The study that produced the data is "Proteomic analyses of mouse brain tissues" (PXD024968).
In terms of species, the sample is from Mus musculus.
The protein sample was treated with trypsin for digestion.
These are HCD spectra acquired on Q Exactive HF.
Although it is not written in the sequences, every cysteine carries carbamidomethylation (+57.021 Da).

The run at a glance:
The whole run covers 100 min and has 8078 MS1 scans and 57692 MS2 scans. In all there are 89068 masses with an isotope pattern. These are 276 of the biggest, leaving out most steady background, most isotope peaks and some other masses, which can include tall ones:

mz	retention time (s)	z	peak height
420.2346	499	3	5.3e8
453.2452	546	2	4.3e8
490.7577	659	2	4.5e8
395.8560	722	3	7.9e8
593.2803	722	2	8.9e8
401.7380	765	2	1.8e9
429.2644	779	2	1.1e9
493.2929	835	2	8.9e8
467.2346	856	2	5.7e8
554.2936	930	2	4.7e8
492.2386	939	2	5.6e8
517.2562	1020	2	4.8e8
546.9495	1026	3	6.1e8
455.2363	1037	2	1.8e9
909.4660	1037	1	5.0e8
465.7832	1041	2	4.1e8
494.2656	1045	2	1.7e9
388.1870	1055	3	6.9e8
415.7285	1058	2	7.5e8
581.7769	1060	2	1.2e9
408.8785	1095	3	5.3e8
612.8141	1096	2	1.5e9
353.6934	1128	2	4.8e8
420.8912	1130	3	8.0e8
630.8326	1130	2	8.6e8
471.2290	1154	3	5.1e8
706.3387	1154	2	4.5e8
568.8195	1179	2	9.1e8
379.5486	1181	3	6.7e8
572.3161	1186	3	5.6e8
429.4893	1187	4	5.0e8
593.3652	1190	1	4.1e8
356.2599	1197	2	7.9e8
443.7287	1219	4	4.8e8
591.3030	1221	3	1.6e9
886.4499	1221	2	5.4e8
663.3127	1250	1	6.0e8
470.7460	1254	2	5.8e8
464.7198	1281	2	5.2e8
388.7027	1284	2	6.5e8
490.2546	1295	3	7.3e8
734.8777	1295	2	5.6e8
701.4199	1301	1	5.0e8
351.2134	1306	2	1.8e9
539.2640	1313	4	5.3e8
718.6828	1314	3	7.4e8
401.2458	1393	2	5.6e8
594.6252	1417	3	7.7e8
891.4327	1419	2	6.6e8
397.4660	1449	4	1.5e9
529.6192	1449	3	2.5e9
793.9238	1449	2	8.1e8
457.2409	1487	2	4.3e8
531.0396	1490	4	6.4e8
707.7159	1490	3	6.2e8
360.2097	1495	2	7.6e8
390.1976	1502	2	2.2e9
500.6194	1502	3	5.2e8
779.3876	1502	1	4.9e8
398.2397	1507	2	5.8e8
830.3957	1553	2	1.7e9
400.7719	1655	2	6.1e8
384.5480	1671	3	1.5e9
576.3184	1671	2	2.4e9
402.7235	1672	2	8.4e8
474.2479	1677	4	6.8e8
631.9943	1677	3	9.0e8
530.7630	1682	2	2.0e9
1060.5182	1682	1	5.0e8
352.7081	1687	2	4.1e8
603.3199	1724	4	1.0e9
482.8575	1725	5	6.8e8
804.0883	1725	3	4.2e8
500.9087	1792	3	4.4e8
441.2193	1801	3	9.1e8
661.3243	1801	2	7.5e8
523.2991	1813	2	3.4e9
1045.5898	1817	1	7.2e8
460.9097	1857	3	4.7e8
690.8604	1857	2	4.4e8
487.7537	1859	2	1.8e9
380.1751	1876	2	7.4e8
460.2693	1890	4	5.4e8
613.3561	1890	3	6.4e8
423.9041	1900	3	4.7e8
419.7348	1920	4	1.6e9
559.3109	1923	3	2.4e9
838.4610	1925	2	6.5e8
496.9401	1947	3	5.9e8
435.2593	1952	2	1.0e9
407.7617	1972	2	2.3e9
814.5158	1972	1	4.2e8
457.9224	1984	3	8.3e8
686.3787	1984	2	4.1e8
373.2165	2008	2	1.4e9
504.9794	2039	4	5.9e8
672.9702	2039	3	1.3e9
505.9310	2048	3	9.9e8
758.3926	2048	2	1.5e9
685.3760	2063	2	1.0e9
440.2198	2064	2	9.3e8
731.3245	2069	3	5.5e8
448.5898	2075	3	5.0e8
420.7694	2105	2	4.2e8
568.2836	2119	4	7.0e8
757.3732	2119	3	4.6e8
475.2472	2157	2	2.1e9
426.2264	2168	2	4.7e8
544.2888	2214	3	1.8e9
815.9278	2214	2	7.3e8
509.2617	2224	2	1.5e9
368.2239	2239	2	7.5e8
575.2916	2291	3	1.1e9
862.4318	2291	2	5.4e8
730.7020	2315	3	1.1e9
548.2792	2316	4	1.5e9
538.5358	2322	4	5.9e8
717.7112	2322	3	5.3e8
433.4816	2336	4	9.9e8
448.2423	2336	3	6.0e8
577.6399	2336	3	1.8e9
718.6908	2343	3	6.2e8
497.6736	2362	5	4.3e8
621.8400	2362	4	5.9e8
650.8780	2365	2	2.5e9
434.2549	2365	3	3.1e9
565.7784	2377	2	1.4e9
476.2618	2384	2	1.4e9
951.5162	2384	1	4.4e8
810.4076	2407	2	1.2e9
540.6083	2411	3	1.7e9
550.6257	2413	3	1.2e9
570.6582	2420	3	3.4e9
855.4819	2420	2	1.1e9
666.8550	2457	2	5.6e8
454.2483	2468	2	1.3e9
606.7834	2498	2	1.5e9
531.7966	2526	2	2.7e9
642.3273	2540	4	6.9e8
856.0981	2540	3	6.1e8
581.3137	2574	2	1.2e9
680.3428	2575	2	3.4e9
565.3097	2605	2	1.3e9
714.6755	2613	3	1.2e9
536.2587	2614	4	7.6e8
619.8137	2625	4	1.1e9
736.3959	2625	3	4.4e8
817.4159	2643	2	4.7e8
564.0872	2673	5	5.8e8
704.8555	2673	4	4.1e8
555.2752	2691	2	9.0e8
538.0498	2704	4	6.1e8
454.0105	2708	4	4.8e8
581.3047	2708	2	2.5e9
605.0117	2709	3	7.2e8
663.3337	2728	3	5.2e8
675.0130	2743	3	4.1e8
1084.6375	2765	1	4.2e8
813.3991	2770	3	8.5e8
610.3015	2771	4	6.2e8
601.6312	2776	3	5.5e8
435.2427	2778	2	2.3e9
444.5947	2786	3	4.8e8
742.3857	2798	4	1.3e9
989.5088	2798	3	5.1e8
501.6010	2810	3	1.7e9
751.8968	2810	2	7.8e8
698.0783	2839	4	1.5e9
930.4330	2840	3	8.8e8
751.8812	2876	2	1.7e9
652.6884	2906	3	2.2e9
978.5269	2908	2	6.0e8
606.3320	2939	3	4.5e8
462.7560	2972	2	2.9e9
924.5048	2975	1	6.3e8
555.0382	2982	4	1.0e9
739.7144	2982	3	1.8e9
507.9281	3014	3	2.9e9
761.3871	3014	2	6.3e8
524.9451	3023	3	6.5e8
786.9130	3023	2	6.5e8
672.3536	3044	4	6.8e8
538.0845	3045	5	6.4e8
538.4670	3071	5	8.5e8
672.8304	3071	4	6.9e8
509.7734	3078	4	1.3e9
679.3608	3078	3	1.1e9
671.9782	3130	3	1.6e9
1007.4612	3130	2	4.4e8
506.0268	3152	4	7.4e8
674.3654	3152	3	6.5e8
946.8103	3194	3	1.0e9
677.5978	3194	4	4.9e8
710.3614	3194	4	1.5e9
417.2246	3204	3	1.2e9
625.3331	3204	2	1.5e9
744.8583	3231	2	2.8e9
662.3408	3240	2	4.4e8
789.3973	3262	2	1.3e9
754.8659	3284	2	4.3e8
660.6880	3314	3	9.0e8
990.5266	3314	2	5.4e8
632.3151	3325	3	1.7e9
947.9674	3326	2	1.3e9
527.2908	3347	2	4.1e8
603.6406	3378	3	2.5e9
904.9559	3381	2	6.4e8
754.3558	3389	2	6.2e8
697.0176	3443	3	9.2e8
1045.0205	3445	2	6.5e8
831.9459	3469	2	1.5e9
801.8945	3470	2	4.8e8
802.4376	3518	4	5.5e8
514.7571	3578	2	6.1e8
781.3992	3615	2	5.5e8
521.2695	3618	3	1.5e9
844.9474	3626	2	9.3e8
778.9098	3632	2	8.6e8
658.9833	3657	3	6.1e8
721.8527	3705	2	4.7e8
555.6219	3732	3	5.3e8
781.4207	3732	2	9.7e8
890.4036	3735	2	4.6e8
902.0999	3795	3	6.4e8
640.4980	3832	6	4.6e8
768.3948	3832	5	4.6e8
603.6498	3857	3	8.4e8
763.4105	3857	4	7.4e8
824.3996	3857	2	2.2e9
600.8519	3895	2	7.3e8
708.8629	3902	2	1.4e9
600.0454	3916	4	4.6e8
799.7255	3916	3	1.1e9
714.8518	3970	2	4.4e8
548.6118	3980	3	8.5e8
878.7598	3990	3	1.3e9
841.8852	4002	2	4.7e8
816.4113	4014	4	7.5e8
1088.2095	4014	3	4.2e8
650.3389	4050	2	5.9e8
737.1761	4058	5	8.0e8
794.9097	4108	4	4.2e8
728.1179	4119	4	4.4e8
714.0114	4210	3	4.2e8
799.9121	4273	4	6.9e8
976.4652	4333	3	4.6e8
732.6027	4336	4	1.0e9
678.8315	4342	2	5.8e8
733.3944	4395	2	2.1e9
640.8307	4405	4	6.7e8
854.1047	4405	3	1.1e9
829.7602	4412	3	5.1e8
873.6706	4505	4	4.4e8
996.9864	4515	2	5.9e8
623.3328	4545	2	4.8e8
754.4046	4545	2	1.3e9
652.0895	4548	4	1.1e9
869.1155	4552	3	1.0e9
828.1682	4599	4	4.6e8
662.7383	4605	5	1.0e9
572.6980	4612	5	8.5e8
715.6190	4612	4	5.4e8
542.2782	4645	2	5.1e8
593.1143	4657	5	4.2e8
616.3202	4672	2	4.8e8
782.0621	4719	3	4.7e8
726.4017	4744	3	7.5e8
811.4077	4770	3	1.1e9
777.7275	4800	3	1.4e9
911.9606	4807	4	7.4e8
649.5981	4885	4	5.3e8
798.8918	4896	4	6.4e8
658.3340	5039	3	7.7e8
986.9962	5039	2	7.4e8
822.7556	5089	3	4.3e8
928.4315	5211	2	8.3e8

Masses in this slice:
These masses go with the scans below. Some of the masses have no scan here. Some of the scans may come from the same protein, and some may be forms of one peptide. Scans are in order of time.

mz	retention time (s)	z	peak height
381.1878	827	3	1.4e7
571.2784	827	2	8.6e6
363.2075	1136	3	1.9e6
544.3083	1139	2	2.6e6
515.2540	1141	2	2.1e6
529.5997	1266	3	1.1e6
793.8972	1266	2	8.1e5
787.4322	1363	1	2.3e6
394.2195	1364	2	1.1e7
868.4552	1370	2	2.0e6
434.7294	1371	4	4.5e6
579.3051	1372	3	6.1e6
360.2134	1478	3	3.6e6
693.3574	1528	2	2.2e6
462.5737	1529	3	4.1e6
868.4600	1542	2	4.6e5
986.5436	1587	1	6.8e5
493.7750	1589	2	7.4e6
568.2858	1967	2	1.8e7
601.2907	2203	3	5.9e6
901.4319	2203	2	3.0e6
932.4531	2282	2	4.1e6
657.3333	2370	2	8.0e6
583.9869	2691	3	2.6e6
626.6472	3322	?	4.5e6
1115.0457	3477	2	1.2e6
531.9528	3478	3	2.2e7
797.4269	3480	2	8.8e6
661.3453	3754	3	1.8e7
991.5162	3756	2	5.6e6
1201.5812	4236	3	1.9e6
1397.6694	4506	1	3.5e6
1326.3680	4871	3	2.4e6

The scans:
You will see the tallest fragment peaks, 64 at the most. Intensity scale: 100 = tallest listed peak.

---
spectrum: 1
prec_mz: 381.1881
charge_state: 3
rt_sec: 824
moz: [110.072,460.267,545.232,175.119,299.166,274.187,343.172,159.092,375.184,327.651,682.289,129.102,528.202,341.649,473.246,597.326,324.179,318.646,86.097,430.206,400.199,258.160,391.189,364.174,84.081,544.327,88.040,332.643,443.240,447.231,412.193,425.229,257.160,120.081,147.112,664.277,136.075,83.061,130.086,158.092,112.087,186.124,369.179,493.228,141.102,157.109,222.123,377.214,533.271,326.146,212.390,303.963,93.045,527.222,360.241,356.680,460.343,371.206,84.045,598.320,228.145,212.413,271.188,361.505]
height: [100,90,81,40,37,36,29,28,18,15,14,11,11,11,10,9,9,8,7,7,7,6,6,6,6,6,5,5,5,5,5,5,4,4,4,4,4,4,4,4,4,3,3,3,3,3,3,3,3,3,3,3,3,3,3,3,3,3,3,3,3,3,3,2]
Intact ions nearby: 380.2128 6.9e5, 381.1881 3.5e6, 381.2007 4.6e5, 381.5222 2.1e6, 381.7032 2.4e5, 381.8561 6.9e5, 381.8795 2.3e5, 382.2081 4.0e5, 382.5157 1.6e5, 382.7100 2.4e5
Annotated peaks:
88.04 imm D
110.07 imm H
112.09 imm R-NH3
157.11 y1-H2O
158.09 y1-NH3
159.09 imm W
175.12 y1
222.12 y3-NH3++
228.15 b2
257.16 y2-NH3
274.19 y2
299.17 y4++
326.15 b3-NH3
332.64 b6-H2O++
341.65 b6++
343.17 b3
356.68 y5++
375.18 parent-H2O+++
391.19 y6-H2O++
400.20 y6++
412.19 b4-H2O
430.21 b4
443.24 y3-NH3
460.27 y3
493.23 y8++
527.22 b5-H2O
528.20 b5-NH3
545.23 b5
597.33 y4
664.28 b6-H2O
682.29 b6
Proposed sequence: RADSDHWVR
How sure: 99%
Alternative assignments: none
Source protein: Titin (Ttn, A2ASS6)

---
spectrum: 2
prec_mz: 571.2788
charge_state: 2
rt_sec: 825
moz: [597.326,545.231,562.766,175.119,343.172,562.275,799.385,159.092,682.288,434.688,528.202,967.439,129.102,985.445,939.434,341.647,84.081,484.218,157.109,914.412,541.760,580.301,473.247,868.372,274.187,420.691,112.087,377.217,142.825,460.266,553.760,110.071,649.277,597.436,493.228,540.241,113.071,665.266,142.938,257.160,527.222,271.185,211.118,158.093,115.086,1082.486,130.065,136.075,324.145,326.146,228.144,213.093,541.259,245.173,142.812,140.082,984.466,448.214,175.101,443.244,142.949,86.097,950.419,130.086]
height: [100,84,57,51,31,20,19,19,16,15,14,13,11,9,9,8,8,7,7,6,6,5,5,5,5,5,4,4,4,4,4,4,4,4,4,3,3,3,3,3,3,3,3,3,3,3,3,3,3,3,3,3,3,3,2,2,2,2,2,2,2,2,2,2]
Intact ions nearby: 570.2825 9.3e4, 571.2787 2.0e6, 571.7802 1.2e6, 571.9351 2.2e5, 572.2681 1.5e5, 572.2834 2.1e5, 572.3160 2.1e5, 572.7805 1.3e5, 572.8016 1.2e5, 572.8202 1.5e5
The same neutral mass as scan 1, at another charge and at about the same time. The peaks in common include that scan's b5, b6, b6++, y1, y2, y3, y4 and y8++.
Annotated peaks:
110.07 imm H
112.09 imm R-NH3
157.11 y1-H2O
158.09 y1-NH3
159.09 imm W
175.12 y1
211.12 b2-NH3
228.14 b2
257.16 y2-NH3
274.19 y2
324.15 int. HW
326.15 b3-NH3
341.65 b6++
343.17 b3
434.69 b7++
443.24 y3-NH3
460.27 y3
484.22 b8++
493.23 y8++
527.22 b5-H2O
528.20 b5-NH3
545.23 b5
562.28 parent-H2O++
562.77 parent-NH3++
580.30 y4-NH3
597.33 y4
665.27 b6-NH3
682.29 b6
799.39 y6
868.37 b7
914.41 y7
950.42 b8-NH3
967.44 b8
985.45 y8
Proposed sequence: RADSDHWVR
How sure: 99%
Alternative assignments: none
Source protein: Titin (Ttn, A2ASS6)

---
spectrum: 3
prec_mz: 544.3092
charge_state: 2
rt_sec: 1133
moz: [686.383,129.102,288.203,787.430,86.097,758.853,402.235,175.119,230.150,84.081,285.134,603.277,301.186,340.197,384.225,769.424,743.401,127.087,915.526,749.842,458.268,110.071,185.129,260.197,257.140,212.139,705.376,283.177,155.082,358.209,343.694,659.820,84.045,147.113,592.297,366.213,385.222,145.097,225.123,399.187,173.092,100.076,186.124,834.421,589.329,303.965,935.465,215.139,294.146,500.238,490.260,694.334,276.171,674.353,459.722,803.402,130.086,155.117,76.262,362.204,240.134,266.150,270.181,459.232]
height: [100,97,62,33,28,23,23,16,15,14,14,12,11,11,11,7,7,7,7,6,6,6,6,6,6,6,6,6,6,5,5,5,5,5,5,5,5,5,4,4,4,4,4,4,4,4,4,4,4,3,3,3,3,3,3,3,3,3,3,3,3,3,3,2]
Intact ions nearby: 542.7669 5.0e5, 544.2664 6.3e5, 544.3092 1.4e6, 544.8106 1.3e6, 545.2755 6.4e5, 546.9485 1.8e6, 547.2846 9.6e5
Annotated peaks:
84.08 imm K-NH3
86.10 imm L/I
145.10 a2
155.08 b2-H2O
173.09 b2
175.12 y1
212.14 int. TK-H2O
230.15 int. TK
283.18 b3-H2O
288.20 y2
301.19 b3
343.69 y6++
384.23 b4-H2O
385.22 y3-H2O
399.19 int. PVSD
402.24 b4
458.27 y8++
490.26 y4
589.33 y5
686.38 y6
769.42 y7-H2O
787.43 y7
915.53 y8
Proposed sequence: ATKTPVSDLR
How sure: 99%
Alternative assignments: none
Source protein: Titin (Ttn, A2ASS6)
Apparently also in the isolation window: GPTELTESQK [z=2] - y1 147.11, y3 362.20, y5 592.30, y6 705.38, y7 834.42, y8 935.47

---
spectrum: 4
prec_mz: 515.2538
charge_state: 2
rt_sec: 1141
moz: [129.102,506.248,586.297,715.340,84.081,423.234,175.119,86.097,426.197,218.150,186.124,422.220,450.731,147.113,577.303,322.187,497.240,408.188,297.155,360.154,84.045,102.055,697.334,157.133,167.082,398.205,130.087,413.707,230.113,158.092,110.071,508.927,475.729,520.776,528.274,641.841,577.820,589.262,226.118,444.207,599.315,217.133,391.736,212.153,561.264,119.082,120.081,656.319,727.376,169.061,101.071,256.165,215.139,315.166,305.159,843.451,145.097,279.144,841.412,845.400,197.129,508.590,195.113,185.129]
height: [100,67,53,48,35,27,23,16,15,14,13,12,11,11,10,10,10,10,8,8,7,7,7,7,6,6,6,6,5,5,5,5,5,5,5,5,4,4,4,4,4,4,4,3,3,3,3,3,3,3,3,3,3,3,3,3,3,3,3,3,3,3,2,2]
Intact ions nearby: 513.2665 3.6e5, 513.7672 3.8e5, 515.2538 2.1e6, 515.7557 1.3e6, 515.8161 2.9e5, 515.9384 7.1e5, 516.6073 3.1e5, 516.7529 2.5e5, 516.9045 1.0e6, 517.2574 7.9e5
Annotated peaks:
84.05 imm E-H2O
84.08 imm K-NH3
102.06 a1
120.08 imm F
158.09 y1-NH3
169.06 b2-H2O
175.12 y1
186.12 int. GK
297.16 b3-H2O
305.16 y2-NH3
315.17 b3
322.19 y2
413.71 y6-NH3++
422.22 y6++
423.23 y3
426.20 b4-H2O
444.21 b4
450.73 y7++
506.25 parent-H2O++
586.30 y4
589.26 b5-H2O
697.33 y5-H2O
715.34 y5
Proposed sequence: EGKEYTFR
How sure: 99%
Alternative assignments: none
Source protein: Titin (Ttn, A2ASS6)
Apparently also in the isolation window: ERIEAQNKPFDAK [z=3] - y1 147.11, y2 218.15, b4 528.27, b5 599.32, b6 727.38, b7 841.41

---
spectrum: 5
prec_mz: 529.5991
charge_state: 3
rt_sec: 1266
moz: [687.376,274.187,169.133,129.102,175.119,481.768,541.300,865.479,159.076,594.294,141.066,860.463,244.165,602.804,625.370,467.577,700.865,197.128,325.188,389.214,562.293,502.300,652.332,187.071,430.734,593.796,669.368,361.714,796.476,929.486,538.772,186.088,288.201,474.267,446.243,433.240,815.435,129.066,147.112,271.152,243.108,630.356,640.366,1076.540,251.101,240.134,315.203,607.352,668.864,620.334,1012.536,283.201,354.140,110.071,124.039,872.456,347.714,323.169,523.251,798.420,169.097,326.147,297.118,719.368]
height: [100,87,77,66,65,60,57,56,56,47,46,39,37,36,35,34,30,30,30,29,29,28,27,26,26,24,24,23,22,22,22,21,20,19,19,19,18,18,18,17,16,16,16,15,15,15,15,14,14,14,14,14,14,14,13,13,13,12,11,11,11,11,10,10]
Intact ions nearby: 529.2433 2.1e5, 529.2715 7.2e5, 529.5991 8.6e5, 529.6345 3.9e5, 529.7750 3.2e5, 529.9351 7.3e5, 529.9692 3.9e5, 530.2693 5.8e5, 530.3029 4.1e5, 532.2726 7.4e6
Annotated peaks:
159.08 a2
175.12 y1
187.07 b2
325.19 int. PVQ
389.21 y3
430.73 y7++
467.58 y12+++
538.77 y9++
593.80 y10-H2O++
594.29 y10-NH3++
602.80 y10++
620.33 y11-CH4SO++
652.33 y11++
668.86 y12-CH4SO++
700.87 y12++
860.46 y7
1012.54 y9-CH4SO
1076.54 y9
Proposed sequence: GEPVQSEPVKM[+15.9949]VDR
How sure: 98%
Alternative assignments: none
Source protein: Titin (Ttn, A2ASS6)
Apparently also in the isolation window: GAGGQGQLDVR [z=2] - b2 129.07, b3 186.09, b4 243.11, y2 274.19, y4 502.30, y5 630.36, y6 687.38, y7 815.44, y8 872.46, y9 929.49

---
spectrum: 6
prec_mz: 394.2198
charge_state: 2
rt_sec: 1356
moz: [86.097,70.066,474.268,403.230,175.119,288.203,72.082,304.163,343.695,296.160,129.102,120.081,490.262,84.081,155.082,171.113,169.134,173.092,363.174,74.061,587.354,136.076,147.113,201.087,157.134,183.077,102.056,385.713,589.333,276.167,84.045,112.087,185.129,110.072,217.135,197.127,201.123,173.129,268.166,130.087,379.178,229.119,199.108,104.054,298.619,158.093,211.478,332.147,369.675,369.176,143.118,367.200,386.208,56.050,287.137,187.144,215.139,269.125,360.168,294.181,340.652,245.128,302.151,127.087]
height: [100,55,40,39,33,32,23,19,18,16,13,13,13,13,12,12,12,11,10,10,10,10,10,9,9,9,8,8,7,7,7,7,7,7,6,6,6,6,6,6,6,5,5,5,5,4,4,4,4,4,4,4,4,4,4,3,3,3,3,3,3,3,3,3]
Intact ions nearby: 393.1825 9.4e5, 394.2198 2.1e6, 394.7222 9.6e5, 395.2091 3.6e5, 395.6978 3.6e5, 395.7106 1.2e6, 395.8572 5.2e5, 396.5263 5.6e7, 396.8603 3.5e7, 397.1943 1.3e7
Against scan 3, this peptide measures about 300.18 Da lighter. Shared peaks include scan 3's y1, y2, y4, y5 and y6++.
Annotated peaks:
70.07 imm P
72.08 imm V
74.06 a1
86.10 imm L/I
112.09 imm R-NH3
158.09 y1-NH3
169.13 int. PV-CO
171.11 a2
175.12 y1
197.13 int. PV
199.11 b2
201.12 int. DL-CO
229.12 int. DL
288.20 y2
343.70 y6++
367.20 b4-H2O
386.21 y3-NH3
403.23 y3
490.26 y4
589.33 y5
Proposed sequence: TPVSDLR
How sure: 95%
Alternative assignments: none
Source protein: Titin (Ttn, A2ASS6)

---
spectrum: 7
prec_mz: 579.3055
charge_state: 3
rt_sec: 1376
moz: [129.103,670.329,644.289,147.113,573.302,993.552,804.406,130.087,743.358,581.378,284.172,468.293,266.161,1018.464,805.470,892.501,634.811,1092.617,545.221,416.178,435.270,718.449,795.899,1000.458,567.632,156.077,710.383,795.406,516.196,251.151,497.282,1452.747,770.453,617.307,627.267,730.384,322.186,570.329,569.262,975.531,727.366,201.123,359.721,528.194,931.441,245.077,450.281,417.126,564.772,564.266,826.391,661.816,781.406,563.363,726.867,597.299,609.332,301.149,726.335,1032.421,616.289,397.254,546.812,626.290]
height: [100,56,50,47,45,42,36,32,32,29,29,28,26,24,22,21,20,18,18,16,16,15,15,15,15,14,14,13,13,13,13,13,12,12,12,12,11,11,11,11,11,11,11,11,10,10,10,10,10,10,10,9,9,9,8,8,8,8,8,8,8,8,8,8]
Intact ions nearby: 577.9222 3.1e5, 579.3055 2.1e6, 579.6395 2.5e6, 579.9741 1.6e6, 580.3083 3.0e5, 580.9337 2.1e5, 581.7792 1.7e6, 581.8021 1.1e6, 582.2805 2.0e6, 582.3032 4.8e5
Annotated peaks:
129.10 y1-H2O
130.09 y1-NH3
147.11 y1
201.12 int. VT
245.08 int. DE
251.15 int. HL
266.16 y2-H2O
284.17 y2
301.15 b3
322.19 int. HLA
359.72 y6++
397.25 y3
416.18 b4
417.13 int. GDDE
435.27 int. HLAI
450.28 y4-H2O
468.29 y4
497.28 y9++
528.19 b5-NH3
545.22 b5
546.81 y10++
569.26 b11-H2O++
573.30 parent-H2O+++
581.38 y5
627.27 b6-NH3
634.81 b12++
644.29 b6
661.82 b13-NH3++
670.33 b13++
726.34 b7-NH3
726.87 b14++
727.37 b14++ isotope
743.36 b7
795.41 b15++
795.90 y15-NH3++
804.41 y15++
805.47 y7
826.39 b8-H2O
892.50 y8
931.44 b9
975.53 y9-H2O
993.55 y9
1000.46 b10-H2O
1018.46 b10
1092.62 y10
1452.75 b14
Proposed sequence: KGDDEVVTSSHLAIHK
How sure: 99%
Alternative assignments: none
Source protein: Titin (Ttn, A2ASS6)

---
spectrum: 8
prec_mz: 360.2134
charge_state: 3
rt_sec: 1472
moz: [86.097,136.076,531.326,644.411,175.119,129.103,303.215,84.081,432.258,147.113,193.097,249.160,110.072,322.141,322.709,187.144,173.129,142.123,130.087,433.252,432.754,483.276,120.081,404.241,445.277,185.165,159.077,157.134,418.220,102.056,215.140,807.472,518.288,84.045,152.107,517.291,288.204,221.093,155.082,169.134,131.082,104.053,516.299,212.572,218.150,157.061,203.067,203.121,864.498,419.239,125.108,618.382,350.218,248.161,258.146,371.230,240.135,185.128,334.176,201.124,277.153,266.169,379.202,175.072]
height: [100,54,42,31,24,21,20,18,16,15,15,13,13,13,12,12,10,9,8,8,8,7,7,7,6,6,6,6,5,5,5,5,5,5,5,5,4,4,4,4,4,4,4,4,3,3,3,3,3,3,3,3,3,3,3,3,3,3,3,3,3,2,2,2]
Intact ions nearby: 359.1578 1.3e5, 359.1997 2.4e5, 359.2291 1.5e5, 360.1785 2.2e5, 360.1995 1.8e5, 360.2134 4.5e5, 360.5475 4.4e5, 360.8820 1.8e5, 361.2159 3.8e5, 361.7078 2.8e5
Annotated peaks:
84.05 imm E-H2O
84.08 imm K-NH3
86.10 imm L/I
102.06 imm E
131.08 int. TG-CO
136.08 imm Y
159.08 int. TG
175.12 y1
187.14 a2
193.10 int. GY-CO
215.14 b2
221.09 int. GY
240.14 int. EK-H2O
249.16 int. YI-CO
258.15 int. EK
266.17 y4++
277.15 int. YI
303.22 y2
322.14 int. TGY
322.71 y5++
334.18 int. GYI
404.24 y6++
432.26 y3
432.75 y7++
433.25 y7++ isotope
483.28 y8++
531.33 y4
644.41 y5
807.47 y6
864.50 y7
Proposed sequence: LTGYIVEKR
How sure: 35%
Alternative assignments: ITGYLVEKR (confidence 30%); ITGYIVEKR (confidence 30%)
The sequence fits with Ile and with Leu.
Source protein: Titin (Ttn, A2ASS6)

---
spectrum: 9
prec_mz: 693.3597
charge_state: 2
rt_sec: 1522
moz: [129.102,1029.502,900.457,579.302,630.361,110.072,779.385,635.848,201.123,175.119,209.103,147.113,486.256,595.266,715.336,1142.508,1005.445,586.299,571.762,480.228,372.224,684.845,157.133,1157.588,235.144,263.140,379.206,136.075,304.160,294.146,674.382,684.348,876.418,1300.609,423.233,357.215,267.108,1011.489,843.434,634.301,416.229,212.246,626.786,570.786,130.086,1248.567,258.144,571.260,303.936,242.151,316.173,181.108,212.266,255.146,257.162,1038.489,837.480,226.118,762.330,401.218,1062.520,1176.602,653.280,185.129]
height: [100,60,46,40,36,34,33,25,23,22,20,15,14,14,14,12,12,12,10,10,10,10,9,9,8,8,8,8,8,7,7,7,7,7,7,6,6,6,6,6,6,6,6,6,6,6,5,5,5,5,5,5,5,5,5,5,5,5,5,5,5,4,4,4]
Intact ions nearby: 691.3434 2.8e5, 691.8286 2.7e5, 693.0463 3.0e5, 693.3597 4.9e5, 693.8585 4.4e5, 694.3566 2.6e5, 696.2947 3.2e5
Compared with scan 4, the neutral mass is about 356.21 Da heavier. Recurring here: that scan's y1, y3, y4 and y5.
Annotated peaks:
136.08 imm Y
175.12 y1
201.12 a2
263.14 b5-H2O++
357.22 b3
423.23 y3
486.26 b4
570.79 y9-NH3++
579.30 y9++
586.30 y4
635.85 y10++
684.35 parent-H2O++
684.85 parent-NH3++
715.34 y5
843.43 y6
900.46 y7
1011.49 y8-H2O
1029.50 y8
1157.59 y9
Proposed sequence: DLKEGKEYTFR
How sure: 99%
Alternative assignments: none
Source protein: Titin (Ttn, A2ASS6)

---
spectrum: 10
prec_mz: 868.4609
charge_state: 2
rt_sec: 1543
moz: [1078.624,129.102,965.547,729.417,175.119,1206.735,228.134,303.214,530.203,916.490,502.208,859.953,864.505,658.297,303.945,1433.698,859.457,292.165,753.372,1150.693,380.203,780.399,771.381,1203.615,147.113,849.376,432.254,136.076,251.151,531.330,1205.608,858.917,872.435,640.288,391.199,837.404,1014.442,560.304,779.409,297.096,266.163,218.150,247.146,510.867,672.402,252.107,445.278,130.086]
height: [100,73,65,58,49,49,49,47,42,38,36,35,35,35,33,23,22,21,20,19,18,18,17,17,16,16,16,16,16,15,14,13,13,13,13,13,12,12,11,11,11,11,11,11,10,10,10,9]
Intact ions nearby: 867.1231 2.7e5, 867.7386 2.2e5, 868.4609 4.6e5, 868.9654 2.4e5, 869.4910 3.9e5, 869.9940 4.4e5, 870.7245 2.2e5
Annotated peaks:
136.08 imm Y
175.12 y1
266.16 int. HK
303.21 y2
380.20 int. GGHK
432.25 y3
502.21 a5
530.20 b5
531.33 y4
640.29 b6-H2O
658.30 b6
672.40 y11++
729.42 y13++
753.37 b7-H2O
771.38 b7
859.46 parent-H2O++
859.95 parent-NH3++
864.51 y7
872.44 b8
965.55 y8
1078.62 y9
1205.61 b11
1206.74 y10
1433.70 b13
Proposed sequence: YDGGHKLTGYIVEKR
How sure: 99%
Alternative assignments: none
Source protein: Titin (Ttn, A2ASS6)

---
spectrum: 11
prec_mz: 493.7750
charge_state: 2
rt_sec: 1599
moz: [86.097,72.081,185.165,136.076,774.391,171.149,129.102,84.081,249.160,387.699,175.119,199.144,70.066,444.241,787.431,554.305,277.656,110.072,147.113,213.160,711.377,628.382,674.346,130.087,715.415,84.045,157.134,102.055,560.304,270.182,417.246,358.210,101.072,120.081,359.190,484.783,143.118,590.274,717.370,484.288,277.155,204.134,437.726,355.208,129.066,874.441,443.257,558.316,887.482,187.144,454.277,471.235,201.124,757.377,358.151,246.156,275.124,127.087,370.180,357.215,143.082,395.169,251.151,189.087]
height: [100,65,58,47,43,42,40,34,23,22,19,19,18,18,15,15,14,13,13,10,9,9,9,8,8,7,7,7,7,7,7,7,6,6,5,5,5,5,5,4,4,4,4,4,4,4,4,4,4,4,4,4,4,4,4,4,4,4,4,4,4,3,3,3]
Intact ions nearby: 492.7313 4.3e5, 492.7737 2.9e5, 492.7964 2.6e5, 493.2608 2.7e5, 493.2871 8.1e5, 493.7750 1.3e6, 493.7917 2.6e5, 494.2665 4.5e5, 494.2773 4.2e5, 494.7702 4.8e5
Annotated peaks:
72.08 imm V
84.05 imm E-H2O
86.10 imm L/I
102.06 imm E
110.07 imm H
136.08 imm Y
175.12 y1
185.17 a2
213.16 b2
251.15 int. HL
270.18 b3
277.66 y4++
358.15 int. GYH
359.19 y5++
387.70 y6++
417.25 y3
444.24 y7++
471.24 int. IGYH
554.31 y4
717.37 y5
774.39 y6
887.48 y7
Proposed sequence: VIGYHLER
How sure: 99%
Alternative assignments: none
Source protein: Titin (Ttn, A2ASS6)

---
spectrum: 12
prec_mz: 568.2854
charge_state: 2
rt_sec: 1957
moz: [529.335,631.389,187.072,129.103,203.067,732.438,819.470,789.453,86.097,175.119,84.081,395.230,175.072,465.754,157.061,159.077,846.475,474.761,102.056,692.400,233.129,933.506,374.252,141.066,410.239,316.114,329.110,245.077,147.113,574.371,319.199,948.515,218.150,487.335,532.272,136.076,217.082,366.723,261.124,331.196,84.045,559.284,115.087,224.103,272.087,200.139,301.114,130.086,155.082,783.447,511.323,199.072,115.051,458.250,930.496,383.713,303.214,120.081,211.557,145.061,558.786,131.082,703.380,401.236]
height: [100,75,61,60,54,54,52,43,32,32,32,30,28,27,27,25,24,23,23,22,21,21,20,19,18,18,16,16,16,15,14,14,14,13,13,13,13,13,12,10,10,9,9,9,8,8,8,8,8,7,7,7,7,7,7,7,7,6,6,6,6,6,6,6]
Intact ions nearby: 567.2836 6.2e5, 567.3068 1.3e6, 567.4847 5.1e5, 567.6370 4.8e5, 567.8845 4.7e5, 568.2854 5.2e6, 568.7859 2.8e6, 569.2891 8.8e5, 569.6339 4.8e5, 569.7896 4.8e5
Annotated peaks:
84.08 imm K-NH3
86.10 imm L/I
129.10 y1-H2O
130.09 y1-NH3
136.08 imm Y
147.11 y1
175.07 a2
200.14 y2-H2O
203.07 b2
218.15 y2
272.09 b3-H2O
319.20 y3
329.11 b4-H2O
395.23 y7++
458.25 y9-H2O++
511.32 y5-H2O
529.34 y5
559.28 parent-H2O++
692.40 y6
789.45 y7
846.48 y8
933.51 y9
Proposed sequence: SDSGPYPLTAK
How sure: 99%
Alternative assignments: none
Source protein: Titin (Ttn, A2ASS6)

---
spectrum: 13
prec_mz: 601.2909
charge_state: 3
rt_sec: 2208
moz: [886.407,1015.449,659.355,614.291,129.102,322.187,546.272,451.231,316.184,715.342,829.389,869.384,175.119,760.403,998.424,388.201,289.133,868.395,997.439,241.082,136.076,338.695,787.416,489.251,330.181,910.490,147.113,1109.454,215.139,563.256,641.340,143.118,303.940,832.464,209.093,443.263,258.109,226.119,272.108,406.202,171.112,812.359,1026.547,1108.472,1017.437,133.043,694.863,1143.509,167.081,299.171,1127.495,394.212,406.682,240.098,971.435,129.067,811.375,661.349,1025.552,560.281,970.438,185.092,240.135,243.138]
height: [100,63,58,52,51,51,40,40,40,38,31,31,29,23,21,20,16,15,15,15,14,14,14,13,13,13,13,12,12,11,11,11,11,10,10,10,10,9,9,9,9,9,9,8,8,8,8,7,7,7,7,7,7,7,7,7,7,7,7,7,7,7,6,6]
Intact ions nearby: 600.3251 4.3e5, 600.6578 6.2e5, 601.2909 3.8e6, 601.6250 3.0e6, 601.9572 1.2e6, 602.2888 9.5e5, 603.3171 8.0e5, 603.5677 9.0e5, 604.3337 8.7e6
Annotated peaks:
133.04 a1
136.08 imm Y
143.12 int. GL-CO
171.11 int. GL
175.12 y1
226.12 y3++
240.10 int. QE-H2O
258.11 int. QE
272.11 b2-NH3
289.13 b2
299.17 int. GLQ
322.19 y2
330.18 b6++
388.20 b3
394.21 b7++
406.68 y6-NH3++
451.23 y3
489.25 b4
546.27 b5
563.26 y9-H2O++
614.29 y4
641.34 b6-H2O
659.36 b6
715.34 y5
787.42 b7
811.38 y6-H2O
812.36 y6-NH3
829.39 y6
868.40 y7-H2O
869.38 y7-NH3
886.41 y7
997.44 y8-H2O
998.42 y8-NH3
1015.45 y8
1143.51 y9
Proposed sequence: CKVTGLQEGNTYEFR
How sure: 99%
Alternative assignments: none
Source protein: Titin (Ttn, A2ASS6)

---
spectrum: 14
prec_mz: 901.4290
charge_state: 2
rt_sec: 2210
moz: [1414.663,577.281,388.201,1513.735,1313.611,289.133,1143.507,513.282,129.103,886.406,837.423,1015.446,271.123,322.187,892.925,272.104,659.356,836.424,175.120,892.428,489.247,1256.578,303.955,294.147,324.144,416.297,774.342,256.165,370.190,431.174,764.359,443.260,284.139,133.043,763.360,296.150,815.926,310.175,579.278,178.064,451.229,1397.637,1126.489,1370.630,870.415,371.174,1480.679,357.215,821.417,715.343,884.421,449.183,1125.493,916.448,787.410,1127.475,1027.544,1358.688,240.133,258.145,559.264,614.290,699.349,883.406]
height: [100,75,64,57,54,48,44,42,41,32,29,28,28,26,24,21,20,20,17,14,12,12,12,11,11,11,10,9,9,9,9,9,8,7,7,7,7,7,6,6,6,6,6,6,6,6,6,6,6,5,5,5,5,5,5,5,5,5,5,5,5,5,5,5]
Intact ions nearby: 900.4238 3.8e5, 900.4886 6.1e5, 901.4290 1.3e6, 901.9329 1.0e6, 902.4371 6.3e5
The same neutral mass as scan 13, at another charge and at about the same time. Shared peaks include that scan's y1, y2, y3, y4, y5, y7, y8 and y9.
Annotated peaks:
133.04 a1
175.12 y1
240.13 int. VTG-H2O
258.15 int. VTG
271.12 b2-H2O
272.10 b2-NH3
289.13 b2
322.19 y2
370.19 b3-H2O
371.17 b3-NH3
388.20 b3
451.23 y3
489.25 b4
614.29 y4
659.36 b6
715.34 y5
787.41 b7
821.42 y14++
886.41 y7
892.43 parent-H2O++
892.93 parent-NH3++
916.45 b8
1015.45 y8
1125.49 y9-H2O
1126.49 y9-NH3
1143.51 y9
1256.58 y10
1313.61 y11
1397.64 y12-NH3
1414.66 y12
1480.68 b13
1513.74 y13
Proposed sequence: CKVTGLQEGNTYEFR
How sure: 99%
Alternative assignments: none
Source protein: Titin (Ttn, A2ASS6)

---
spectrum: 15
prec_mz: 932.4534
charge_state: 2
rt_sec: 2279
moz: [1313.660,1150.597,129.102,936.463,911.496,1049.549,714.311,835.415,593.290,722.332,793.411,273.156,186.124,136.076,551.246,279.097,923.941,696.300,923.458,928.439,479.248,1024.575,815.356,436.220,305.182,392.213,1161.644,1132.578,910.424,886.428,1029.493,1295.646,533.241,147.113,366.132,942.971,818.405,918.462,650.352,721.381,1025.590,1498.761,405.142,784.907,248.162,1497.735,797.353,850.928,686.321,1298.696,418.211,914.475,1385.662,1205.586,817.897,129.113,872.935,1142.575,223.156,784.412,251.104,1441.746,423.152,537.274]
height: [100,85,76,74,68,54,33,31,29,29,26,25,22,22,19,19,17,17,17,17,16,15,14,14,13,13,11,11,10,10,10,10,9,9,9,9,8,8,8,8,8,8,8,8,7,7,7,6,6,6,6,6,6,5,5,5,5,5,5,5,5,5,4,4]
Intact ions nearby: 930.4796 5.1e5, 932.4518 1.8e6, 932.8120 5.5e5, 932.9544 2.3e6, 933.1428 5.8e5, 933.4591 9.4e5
Annotated peaks:
129.10 y1-H2O
136.08 imm Y
147.11 y1
186.12 int. GK
248.16 y2
251.10 a2
273.16 int. SGK
279.10 b2
305.18 y3
366.13 b3
392.21 y4
405.14 b4-H2O
418.21 y8++
423.15 b4
436.22 int. SGKY
479.25 y5
533.24 b5-H2O
551.25 b5
593.29 y6
696.30 b6-H2O
714.31 b6
721.38 y13++
722.33 y7
784.41 y15-H2O++
784.91 y15-H2O++ isotope
793.41 y15++
797.35 b7-H2O
815.36 b7
835.42 y8
850.93 y16++
910.42 b8-H2O
918.46 y9-H2O
923.46 parent-H2O++
923.94 parent-NH3++
928.44 b8
936.46 y9
1029.49 b9
1049.55 y10
1132.58 y11-H2O
1142.58 b10
1150.60 y11
1295.65 y12-H2O
1313.66 y12
1385.66 b12
1441.75 y13
1498.76 y14
Proposed sequence: YDSGKYTLTLENSSGTK
How sure: 99%
Alternative assignments: none
Source protein: Titin (Ttn, A2ASS6)

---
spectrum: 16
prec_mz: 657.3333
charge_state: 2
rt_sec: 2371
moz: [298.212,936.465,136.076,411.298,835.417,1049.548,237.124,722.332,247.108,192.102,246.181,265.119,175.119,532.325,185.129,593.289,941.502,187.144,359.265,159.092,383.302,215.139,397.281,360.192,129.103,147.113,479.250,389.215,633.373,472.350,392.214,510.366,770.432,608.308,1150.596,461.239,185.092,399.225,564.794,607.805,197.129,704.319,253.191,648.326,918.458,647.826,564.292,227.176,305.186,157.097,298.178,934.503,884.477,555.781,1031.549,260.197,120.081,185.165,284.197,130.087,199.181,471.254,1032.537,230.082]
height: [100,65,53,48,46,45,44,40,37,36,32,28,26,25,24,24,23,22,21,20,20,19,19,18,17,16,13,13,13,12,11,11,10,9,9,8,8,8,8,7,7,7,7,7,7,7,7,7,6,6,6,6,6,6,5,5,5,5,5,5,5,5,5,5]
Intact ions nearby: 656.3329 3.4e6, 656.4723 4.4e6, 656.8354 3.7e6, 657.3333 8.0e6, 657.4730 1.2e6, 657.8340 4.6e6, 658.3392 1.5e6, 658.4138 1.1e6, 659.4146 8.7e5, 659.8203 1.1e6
Against scan 15, the neutral mass is about 550.24 Da lighter. Shared peaks include scan 15's y1, y3, y4, y6, y7, y9, y10 and y11. Moved by the same mass: scan 15's b7 to 265.12 (b2 here), b9 to 479.25 (b4 here), b12 to 835.42 (b7 here).
Annotated peaks:
129.10 y1-H2O
130.09 y1-NH3
136.08 imm Y
147.11 y1
187.14 int. TL-CO
197.13 int. TL-H2O
215.14 int. TL
237.12 a2
247.11 b2-H2O
265.12 b2
305.19 y3
360.19 b3-H2O
392.21 y4
461.24 b4-H2O
479.25 b4
593.29 y6
648.33 parent-H2O++
704.32 y7-H2O
722.33 y7
835.42 b7
918.46 y9-H2O
936.47 y9
1049.55 y10
1150.60 y11
Proposed sequence: YTLTLENSSGTK
How sure: 99%
Alternative assignments: none
Source protein: Titin (Ttn, A2ASS6)

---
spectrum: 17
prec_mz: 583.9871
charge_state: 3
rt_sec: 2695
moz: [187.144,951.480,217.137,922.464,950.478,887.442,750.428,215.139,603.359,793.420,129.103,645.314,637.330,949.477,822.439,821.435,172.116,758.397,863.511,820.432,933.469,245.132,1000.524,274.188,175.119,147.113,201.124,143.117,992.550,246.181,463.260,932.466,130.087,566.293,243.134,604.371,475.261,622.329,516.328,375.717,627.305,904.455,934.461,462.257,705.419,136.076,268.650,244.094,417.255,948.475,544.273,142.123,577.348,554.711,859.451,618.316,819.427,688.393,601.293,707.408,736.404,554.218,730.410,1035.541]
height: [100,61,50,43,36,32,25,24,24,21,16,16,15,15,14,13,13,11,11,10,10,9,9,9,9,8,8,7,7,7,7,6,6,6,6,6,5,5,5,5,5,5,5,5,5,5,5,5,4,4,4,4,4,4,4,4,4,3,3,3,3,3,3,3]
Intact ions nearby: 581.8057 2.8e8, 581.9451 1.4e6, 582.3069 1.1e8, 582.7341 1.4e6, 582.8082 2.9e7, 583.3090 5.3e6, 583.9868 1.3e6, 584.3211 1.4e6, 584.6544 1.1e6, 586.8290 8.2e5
Annotated peaks:
129.10 y1-H2O
130.09 y1-NH3
147.11 y1
375.72 y6++
417.26 y3
516.33 y4
603.36 y5
627.31 b5-H2O
645.31 b5
750.43 y6
758.40 b6
793.42 b13-H2O++
859.45 a7
863.51 y7
887.44 b7
992.55 y8
1000.52 b8
Proposed sequence: RNLCTLELFSVNRK
How sure: 99%
Alternative assignments: none
Source protein: Titin (Ttn, A2ASS6)
Apparently also in the isolation window: MIEGVAYEVR [z=2] - y1 175.12, b2 245.13, y2 274.19, y4 566.29, y5 637.33, y6 736.40, y8 922.46

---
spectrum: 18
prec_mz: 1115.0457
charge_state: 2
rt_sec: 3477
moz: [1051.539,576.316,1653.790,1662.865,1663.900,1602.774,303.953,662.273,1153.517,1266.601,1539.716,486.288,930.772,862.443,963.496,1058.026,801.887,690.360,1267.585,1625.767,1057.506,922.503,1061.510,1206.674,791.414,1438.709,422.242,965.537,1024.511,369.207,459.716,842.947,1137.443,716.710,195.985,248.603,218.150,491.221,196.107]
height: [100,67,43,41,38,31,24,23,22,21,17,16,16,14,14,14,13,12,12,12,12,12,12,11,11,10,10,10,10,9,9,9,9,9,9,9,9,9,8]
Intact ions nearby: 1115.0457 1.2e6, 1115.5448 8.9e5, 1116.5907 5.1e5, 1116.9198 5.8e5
Annotated peaks:
218.15 y2
422.24 y4
576.32 y6
662.27 b6
690.36 y7
791.41 y8
862.44 y9
963.50 y10
1153.52 b11
1266.60 b12
1539.72 b15
1653.79 b16
Proposed sequence: DSSRTDSGAYILTATNPGGFAK
How sure: 90%
Alternative assignments: none
Source protein: Titin (Ttn, A2ASS6)

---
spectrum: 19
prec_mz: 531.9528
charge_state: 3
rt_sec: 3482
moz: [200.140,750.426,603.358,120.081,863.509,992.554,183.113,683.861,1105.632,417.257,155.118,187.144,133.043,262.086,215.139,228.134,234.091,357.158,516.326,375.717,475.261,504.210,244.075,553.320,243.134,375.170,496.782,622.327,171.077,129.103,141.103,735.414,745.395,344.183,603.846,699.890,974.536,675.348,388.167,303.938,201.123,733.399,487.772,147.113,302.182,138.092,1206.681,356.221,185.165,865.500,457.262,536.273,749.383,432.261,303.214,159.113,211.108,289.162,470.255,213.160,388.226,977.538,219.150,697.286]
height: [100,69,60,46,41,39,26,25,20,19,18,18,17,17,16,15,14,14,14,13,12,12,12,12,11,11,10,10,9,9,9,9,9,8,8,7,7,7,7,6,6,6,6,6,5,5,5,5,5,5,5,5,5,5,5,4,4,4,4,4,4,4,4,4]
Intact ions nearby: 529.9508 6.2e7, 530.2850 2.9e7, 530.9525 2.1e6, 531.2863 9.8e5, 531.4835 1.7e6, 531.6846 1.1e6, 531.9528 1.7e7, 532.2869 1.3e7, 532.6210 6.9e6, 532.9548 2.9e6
Compared with scan 17, this peptide measures about 156.10 Da lighter. Shared peaks include that scan's y1, y3, y4, y5, y6, y6++, y7 and y8.
Annotated peaks:
120.08 imm F
129.10 y1-H2O
133.04 imm C(cam)
147.11 y1
187.14 int. TL-CO
200.14 a2
211.11 b2-NH3
215.14 int. TL
228.13 b2
234.09 int. CT-CO
243.13 int. LE
244.08 int. CT-H2O
262.09 int. CT
302.18 y5++
303.21 y2
344.18 int. TLE
356.22 int. LEL
357.16 int. LCT-H2O
375.17 int. LCT
375.72 y6++
388.17 b3
417.26 y3
432.26 y7++
487.77 y8-H2O++
496.78 y8++
504.21 int. CTLE
516.33 y4
553.32 y9++
603.36 y5
603.85 y10++
675.35 y11-NH3++
683.86 y11++
733.40 y6-NH3
750.43 y6
863.51 y7
974.54 y8-H2O
992.55 y8
1105.63 y9
1206.68 y10
Proposed sequence: NLCTLELFSVNRK
How sure: 99%
Alternative assignments: none
Source protein: Titin (Ttn, A2ASS6)

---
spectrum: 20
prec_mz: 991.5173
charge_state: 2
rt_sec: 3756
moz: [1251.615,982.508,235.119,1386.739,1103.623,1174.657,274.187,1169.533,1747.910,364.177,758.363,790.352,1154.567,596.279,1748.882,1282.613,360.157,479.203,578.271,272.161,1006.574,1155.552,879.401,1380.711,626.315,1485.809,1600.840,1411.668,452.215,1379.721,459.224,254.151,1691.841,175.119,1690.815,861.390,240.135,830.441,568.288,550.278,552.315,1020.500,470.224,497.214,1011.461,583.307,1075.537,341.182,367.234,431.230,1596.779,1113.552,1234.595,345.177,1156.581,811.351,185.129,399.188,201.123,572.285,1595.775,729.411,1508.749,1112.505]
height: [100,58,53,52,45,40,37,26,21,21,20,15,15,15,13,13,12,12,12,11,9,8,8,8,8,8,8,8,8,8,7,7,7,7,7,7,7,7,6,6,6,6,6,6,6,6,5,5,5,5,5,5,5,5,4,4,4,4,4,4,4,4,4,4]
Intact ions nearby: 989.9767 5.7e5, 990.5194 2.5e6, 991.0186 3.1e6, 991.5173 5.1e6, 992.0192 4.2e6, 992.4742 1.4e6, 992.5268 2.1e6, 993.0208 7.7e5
Annotated peaks:
175.12 y1
235.12 b2
274.19 y2
360.16 int. PFD
364.18 b3-H2O
459.22 int. PFDV
479.20 b4-H2O
497.21 b4
552.32 y10++
568.29 a5
578.27 b5-H2O
596.28 b5
790.35 b7-H2O
861.39 b8-H2O
879.40 b8
982.51 parent-H2O++
1006.57 y9
1103.62 y10
1174.66 y11
1386.74 y13
1485.81 y14
1600.84 y15
1690.82 b16-H2O
1747.91 y16
Proposed sequence: HPFDVPDAPPPPNIVDVR
How sure: 90%
Alternative assignments: none
Source protein: Titin (Ttn, A2ASS6)

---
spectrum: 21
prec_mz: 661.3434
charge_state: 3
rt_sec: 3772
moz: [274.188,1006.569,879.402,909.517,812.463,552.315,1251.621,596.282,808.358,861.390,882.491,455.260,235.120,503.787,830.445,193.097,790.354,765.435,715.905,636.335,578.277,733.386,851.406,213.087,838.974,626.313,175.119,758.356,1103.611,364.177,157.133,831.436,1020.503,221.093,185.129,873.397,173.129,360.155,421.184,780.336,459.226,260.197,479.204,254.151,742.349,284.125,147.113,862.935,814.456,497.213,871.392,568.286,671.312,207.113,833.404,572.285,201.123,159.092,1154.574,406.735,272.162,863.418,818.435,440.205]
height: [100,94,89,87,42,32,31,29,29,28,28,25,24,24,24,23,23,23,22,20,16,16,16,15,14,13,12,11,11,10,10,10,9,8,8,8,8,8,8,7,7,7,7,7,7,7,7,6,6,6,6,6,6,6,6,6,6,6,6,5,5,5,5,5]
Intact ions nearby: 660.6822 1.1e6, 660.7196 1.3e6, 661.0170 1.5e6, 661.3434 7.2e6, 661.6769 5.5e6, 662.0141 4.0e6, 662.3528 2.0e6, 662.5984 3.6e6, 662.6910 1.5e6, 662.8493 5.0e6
The same neutral mass as scan 20, at another charge and at about the same time. Shared peaks include that scan's b4, b5, b8, y1, y2, y9, y10 and y10++.
Annotated peaks:
175.12 y1
213.09 int. PD
235.12 b2
274.19 y2
284.13 int. PDA
360.16 int. PFD
364.18 b3-H2O
406.74 y7++
440.21 b8++
455.26 y8++
459.23 int. PFDV
479.20 b4-H2O
497.21 b4
503.79 y9++
552.32 y10++
568.29 a5
578.28 b5-H2O
596.28 b5
636.34 y12-H2O++
790.35 b7-H2O
808.36 b7
812.46 y7
851.41 a8
861.39 b8-H2O
879.40 b8
909.52 y8
1006.57 y9
1103.61 y10
Proposed sequence: HPFDVPDAPPPPNIVDVR
How sure: 99%
Alternative assignments: none
Source protein: Titin (Ttn, A2ASS6)

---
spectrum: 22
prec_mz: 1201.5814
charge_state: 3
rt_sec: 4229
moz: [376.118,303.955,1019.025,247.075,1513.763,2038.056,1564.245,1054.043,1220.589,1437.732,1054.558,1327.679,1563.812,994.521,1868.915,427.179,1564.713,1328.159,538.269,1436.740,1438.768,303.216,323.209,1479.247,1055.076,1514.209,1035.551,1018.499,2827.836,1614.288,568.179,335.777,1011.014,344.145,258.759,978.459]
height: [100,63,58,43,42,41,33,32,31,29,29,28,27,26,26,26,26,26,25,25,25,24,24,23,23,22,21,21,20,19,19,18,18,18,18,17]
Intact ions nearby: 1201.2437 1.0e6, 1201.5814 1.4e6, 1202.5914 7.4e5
Annotated peaks:
247.08 b2
303.22 y2
323.21 int. PPK
344.15 int. DEV
376.12 b3
1019.03 y18++
1035.55 y8
1436.74 y13
1437.73 y13 isotope
1564.71 b14
Proposed sequence: MDEVTADSVTLSWEPPKYDGGSSINNYIVEKR with an M+2 precursor
How sure: 45%
Alternative assignments: MDEVTADSVTLSWEPPKYDGGSSINN[+0.9840]YIVEKR with an M+1 precursor (confidence 5%); MDEVTADSVTLSWEPPKYDGGSSIN[+0.9840]NYIVEKR with an M+1 precursor (confidence 5%)
A deamidated peptide is hard to tell from a heavier isotope of the unmodified one.
Source protein: Titin (Ttn, A2ASS6), if the peptide is right

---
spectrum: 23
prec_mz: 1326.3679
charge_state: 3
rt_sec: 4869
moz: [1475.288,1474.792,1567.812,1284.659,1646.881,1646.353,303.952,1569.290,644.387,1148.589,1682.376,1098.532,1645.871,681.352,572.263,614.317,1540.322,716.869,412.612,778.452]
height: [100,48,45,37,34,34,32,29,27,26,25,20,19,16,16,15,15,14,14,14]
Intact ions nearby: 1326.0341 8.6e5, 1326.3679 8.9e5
Annotated peaks:
614.32 b6
644.39 y5
1148.59 y9
1284.66 y22++
1474.79 y26++
1475.29 y26++ isotope
1567.81 y28++
1645.87 y30++
Proposed sequence: ISAINDAGVGEPAVIPNVEIVEKEVAPDFELDAELRR with an M+2 precursor
How sure: 60%
Alternative assignments: none
Source protein: Titin (Ttn, A2ASS6), if the peptide is right

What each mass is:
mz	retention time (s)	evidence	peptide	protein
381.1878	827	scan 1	RADSDHWVR	Ttn
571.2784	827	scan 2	RADSDHWVR	Ttn
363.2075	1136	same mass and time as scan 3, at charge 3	ATKTPVSDLR	Ttn
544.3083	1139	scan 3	ATKTPVSDLR	Ttn
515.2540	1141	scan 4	EGKEYTFR	Ttn
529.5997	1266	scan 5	GEPVQSEPVKM[+15.9949]VDR	Ttn
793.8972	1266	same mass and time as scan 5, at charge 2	GEPVQSEPVKM[+15.9949]VDR	Ttn
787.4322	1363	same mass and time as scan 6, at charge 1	TPVSDLR	Ttn
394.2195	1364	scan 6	TPVSDLR	Ttn
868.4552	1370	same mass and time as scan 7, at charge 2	KGDDEVVTSSHLAIHK	Ttn
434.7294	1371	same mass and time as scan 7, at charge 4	KGDDEVVTSSHLAIHK	Ttn
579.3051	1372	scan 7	KGDDEVVTSSHLAIHK	Ttn
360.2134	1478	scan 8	LTGYIVEKR (I or L uncertain)	Ttn
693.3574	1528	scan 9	DLKEGKEYTFR	Ttn
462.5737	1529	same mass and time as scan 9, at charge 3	DLKEGKEYTFR	Ttn
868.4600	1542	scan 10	YDGGHKLTGYIVEKR	Ttn
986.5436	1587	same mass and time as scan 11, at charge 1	VIGYHLER	Ttn
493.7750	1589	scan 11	VIGYHLER	Ttn
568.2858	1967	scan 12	SDSGPYPLTAK	Ttn
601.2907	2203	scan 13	CKVTGLQEGNTYEFR	Ttn
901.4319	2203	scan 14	CKVTGLQEGNTYEFR	Ttn
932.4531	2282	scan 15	YDSGKYTLTLENSSGTK	Ttn
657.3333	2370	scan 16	YTLTLENSSGTK	Ttn
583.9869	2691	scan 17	RNLCTLELFSVNRK	Ttn
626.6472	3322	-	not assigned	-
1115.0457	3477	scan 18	DSSRTDSGAYILTATNPGGFAK	Ttn
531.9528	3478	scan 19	NLCTLELFSVNRK	Ttn
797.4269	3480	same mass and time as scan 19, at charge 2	NLCTLELFSVNRK	Ttn
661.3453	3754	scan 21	HPFDVPDAPPPPNIVDVR	Ttn
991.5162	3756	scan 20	HPFDVPDAPPPPNIVDVR	Ttn
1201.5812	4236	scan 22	MDEVTADSVTLSWEPPKYDGGSSINNYIVEKR with an M+2 precursor (only a guess)	Ttn, if the peptide is right
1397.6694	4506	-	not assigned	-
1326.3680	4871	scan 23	ISAINDAGVGEPAVIPNVEIVEKEVAPDFELDAELRR with an M+2 precursor (uncertain)	Ttn, if the peptide is right

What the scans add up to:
- Scans 1, 2, 3, 4, 5, 6, 7, 8, 9, 10, 11, 12, 13, 14, 15, 16, 17, 18, 19, 20 and 21: 18 peptides of Titin (Ttn, A2ASS6). These scans cover residues 20723-20738, 21137-21150, 21308-21316, 21418-21426, 21733-21743, 21960-21977, 22088-22102, 22344-22357, 22410-22434, 22920-22930, 23312-23333, 24161-24168 and 24795-24811 of its 35213 residues. Scans 22 and 23 may belong here too.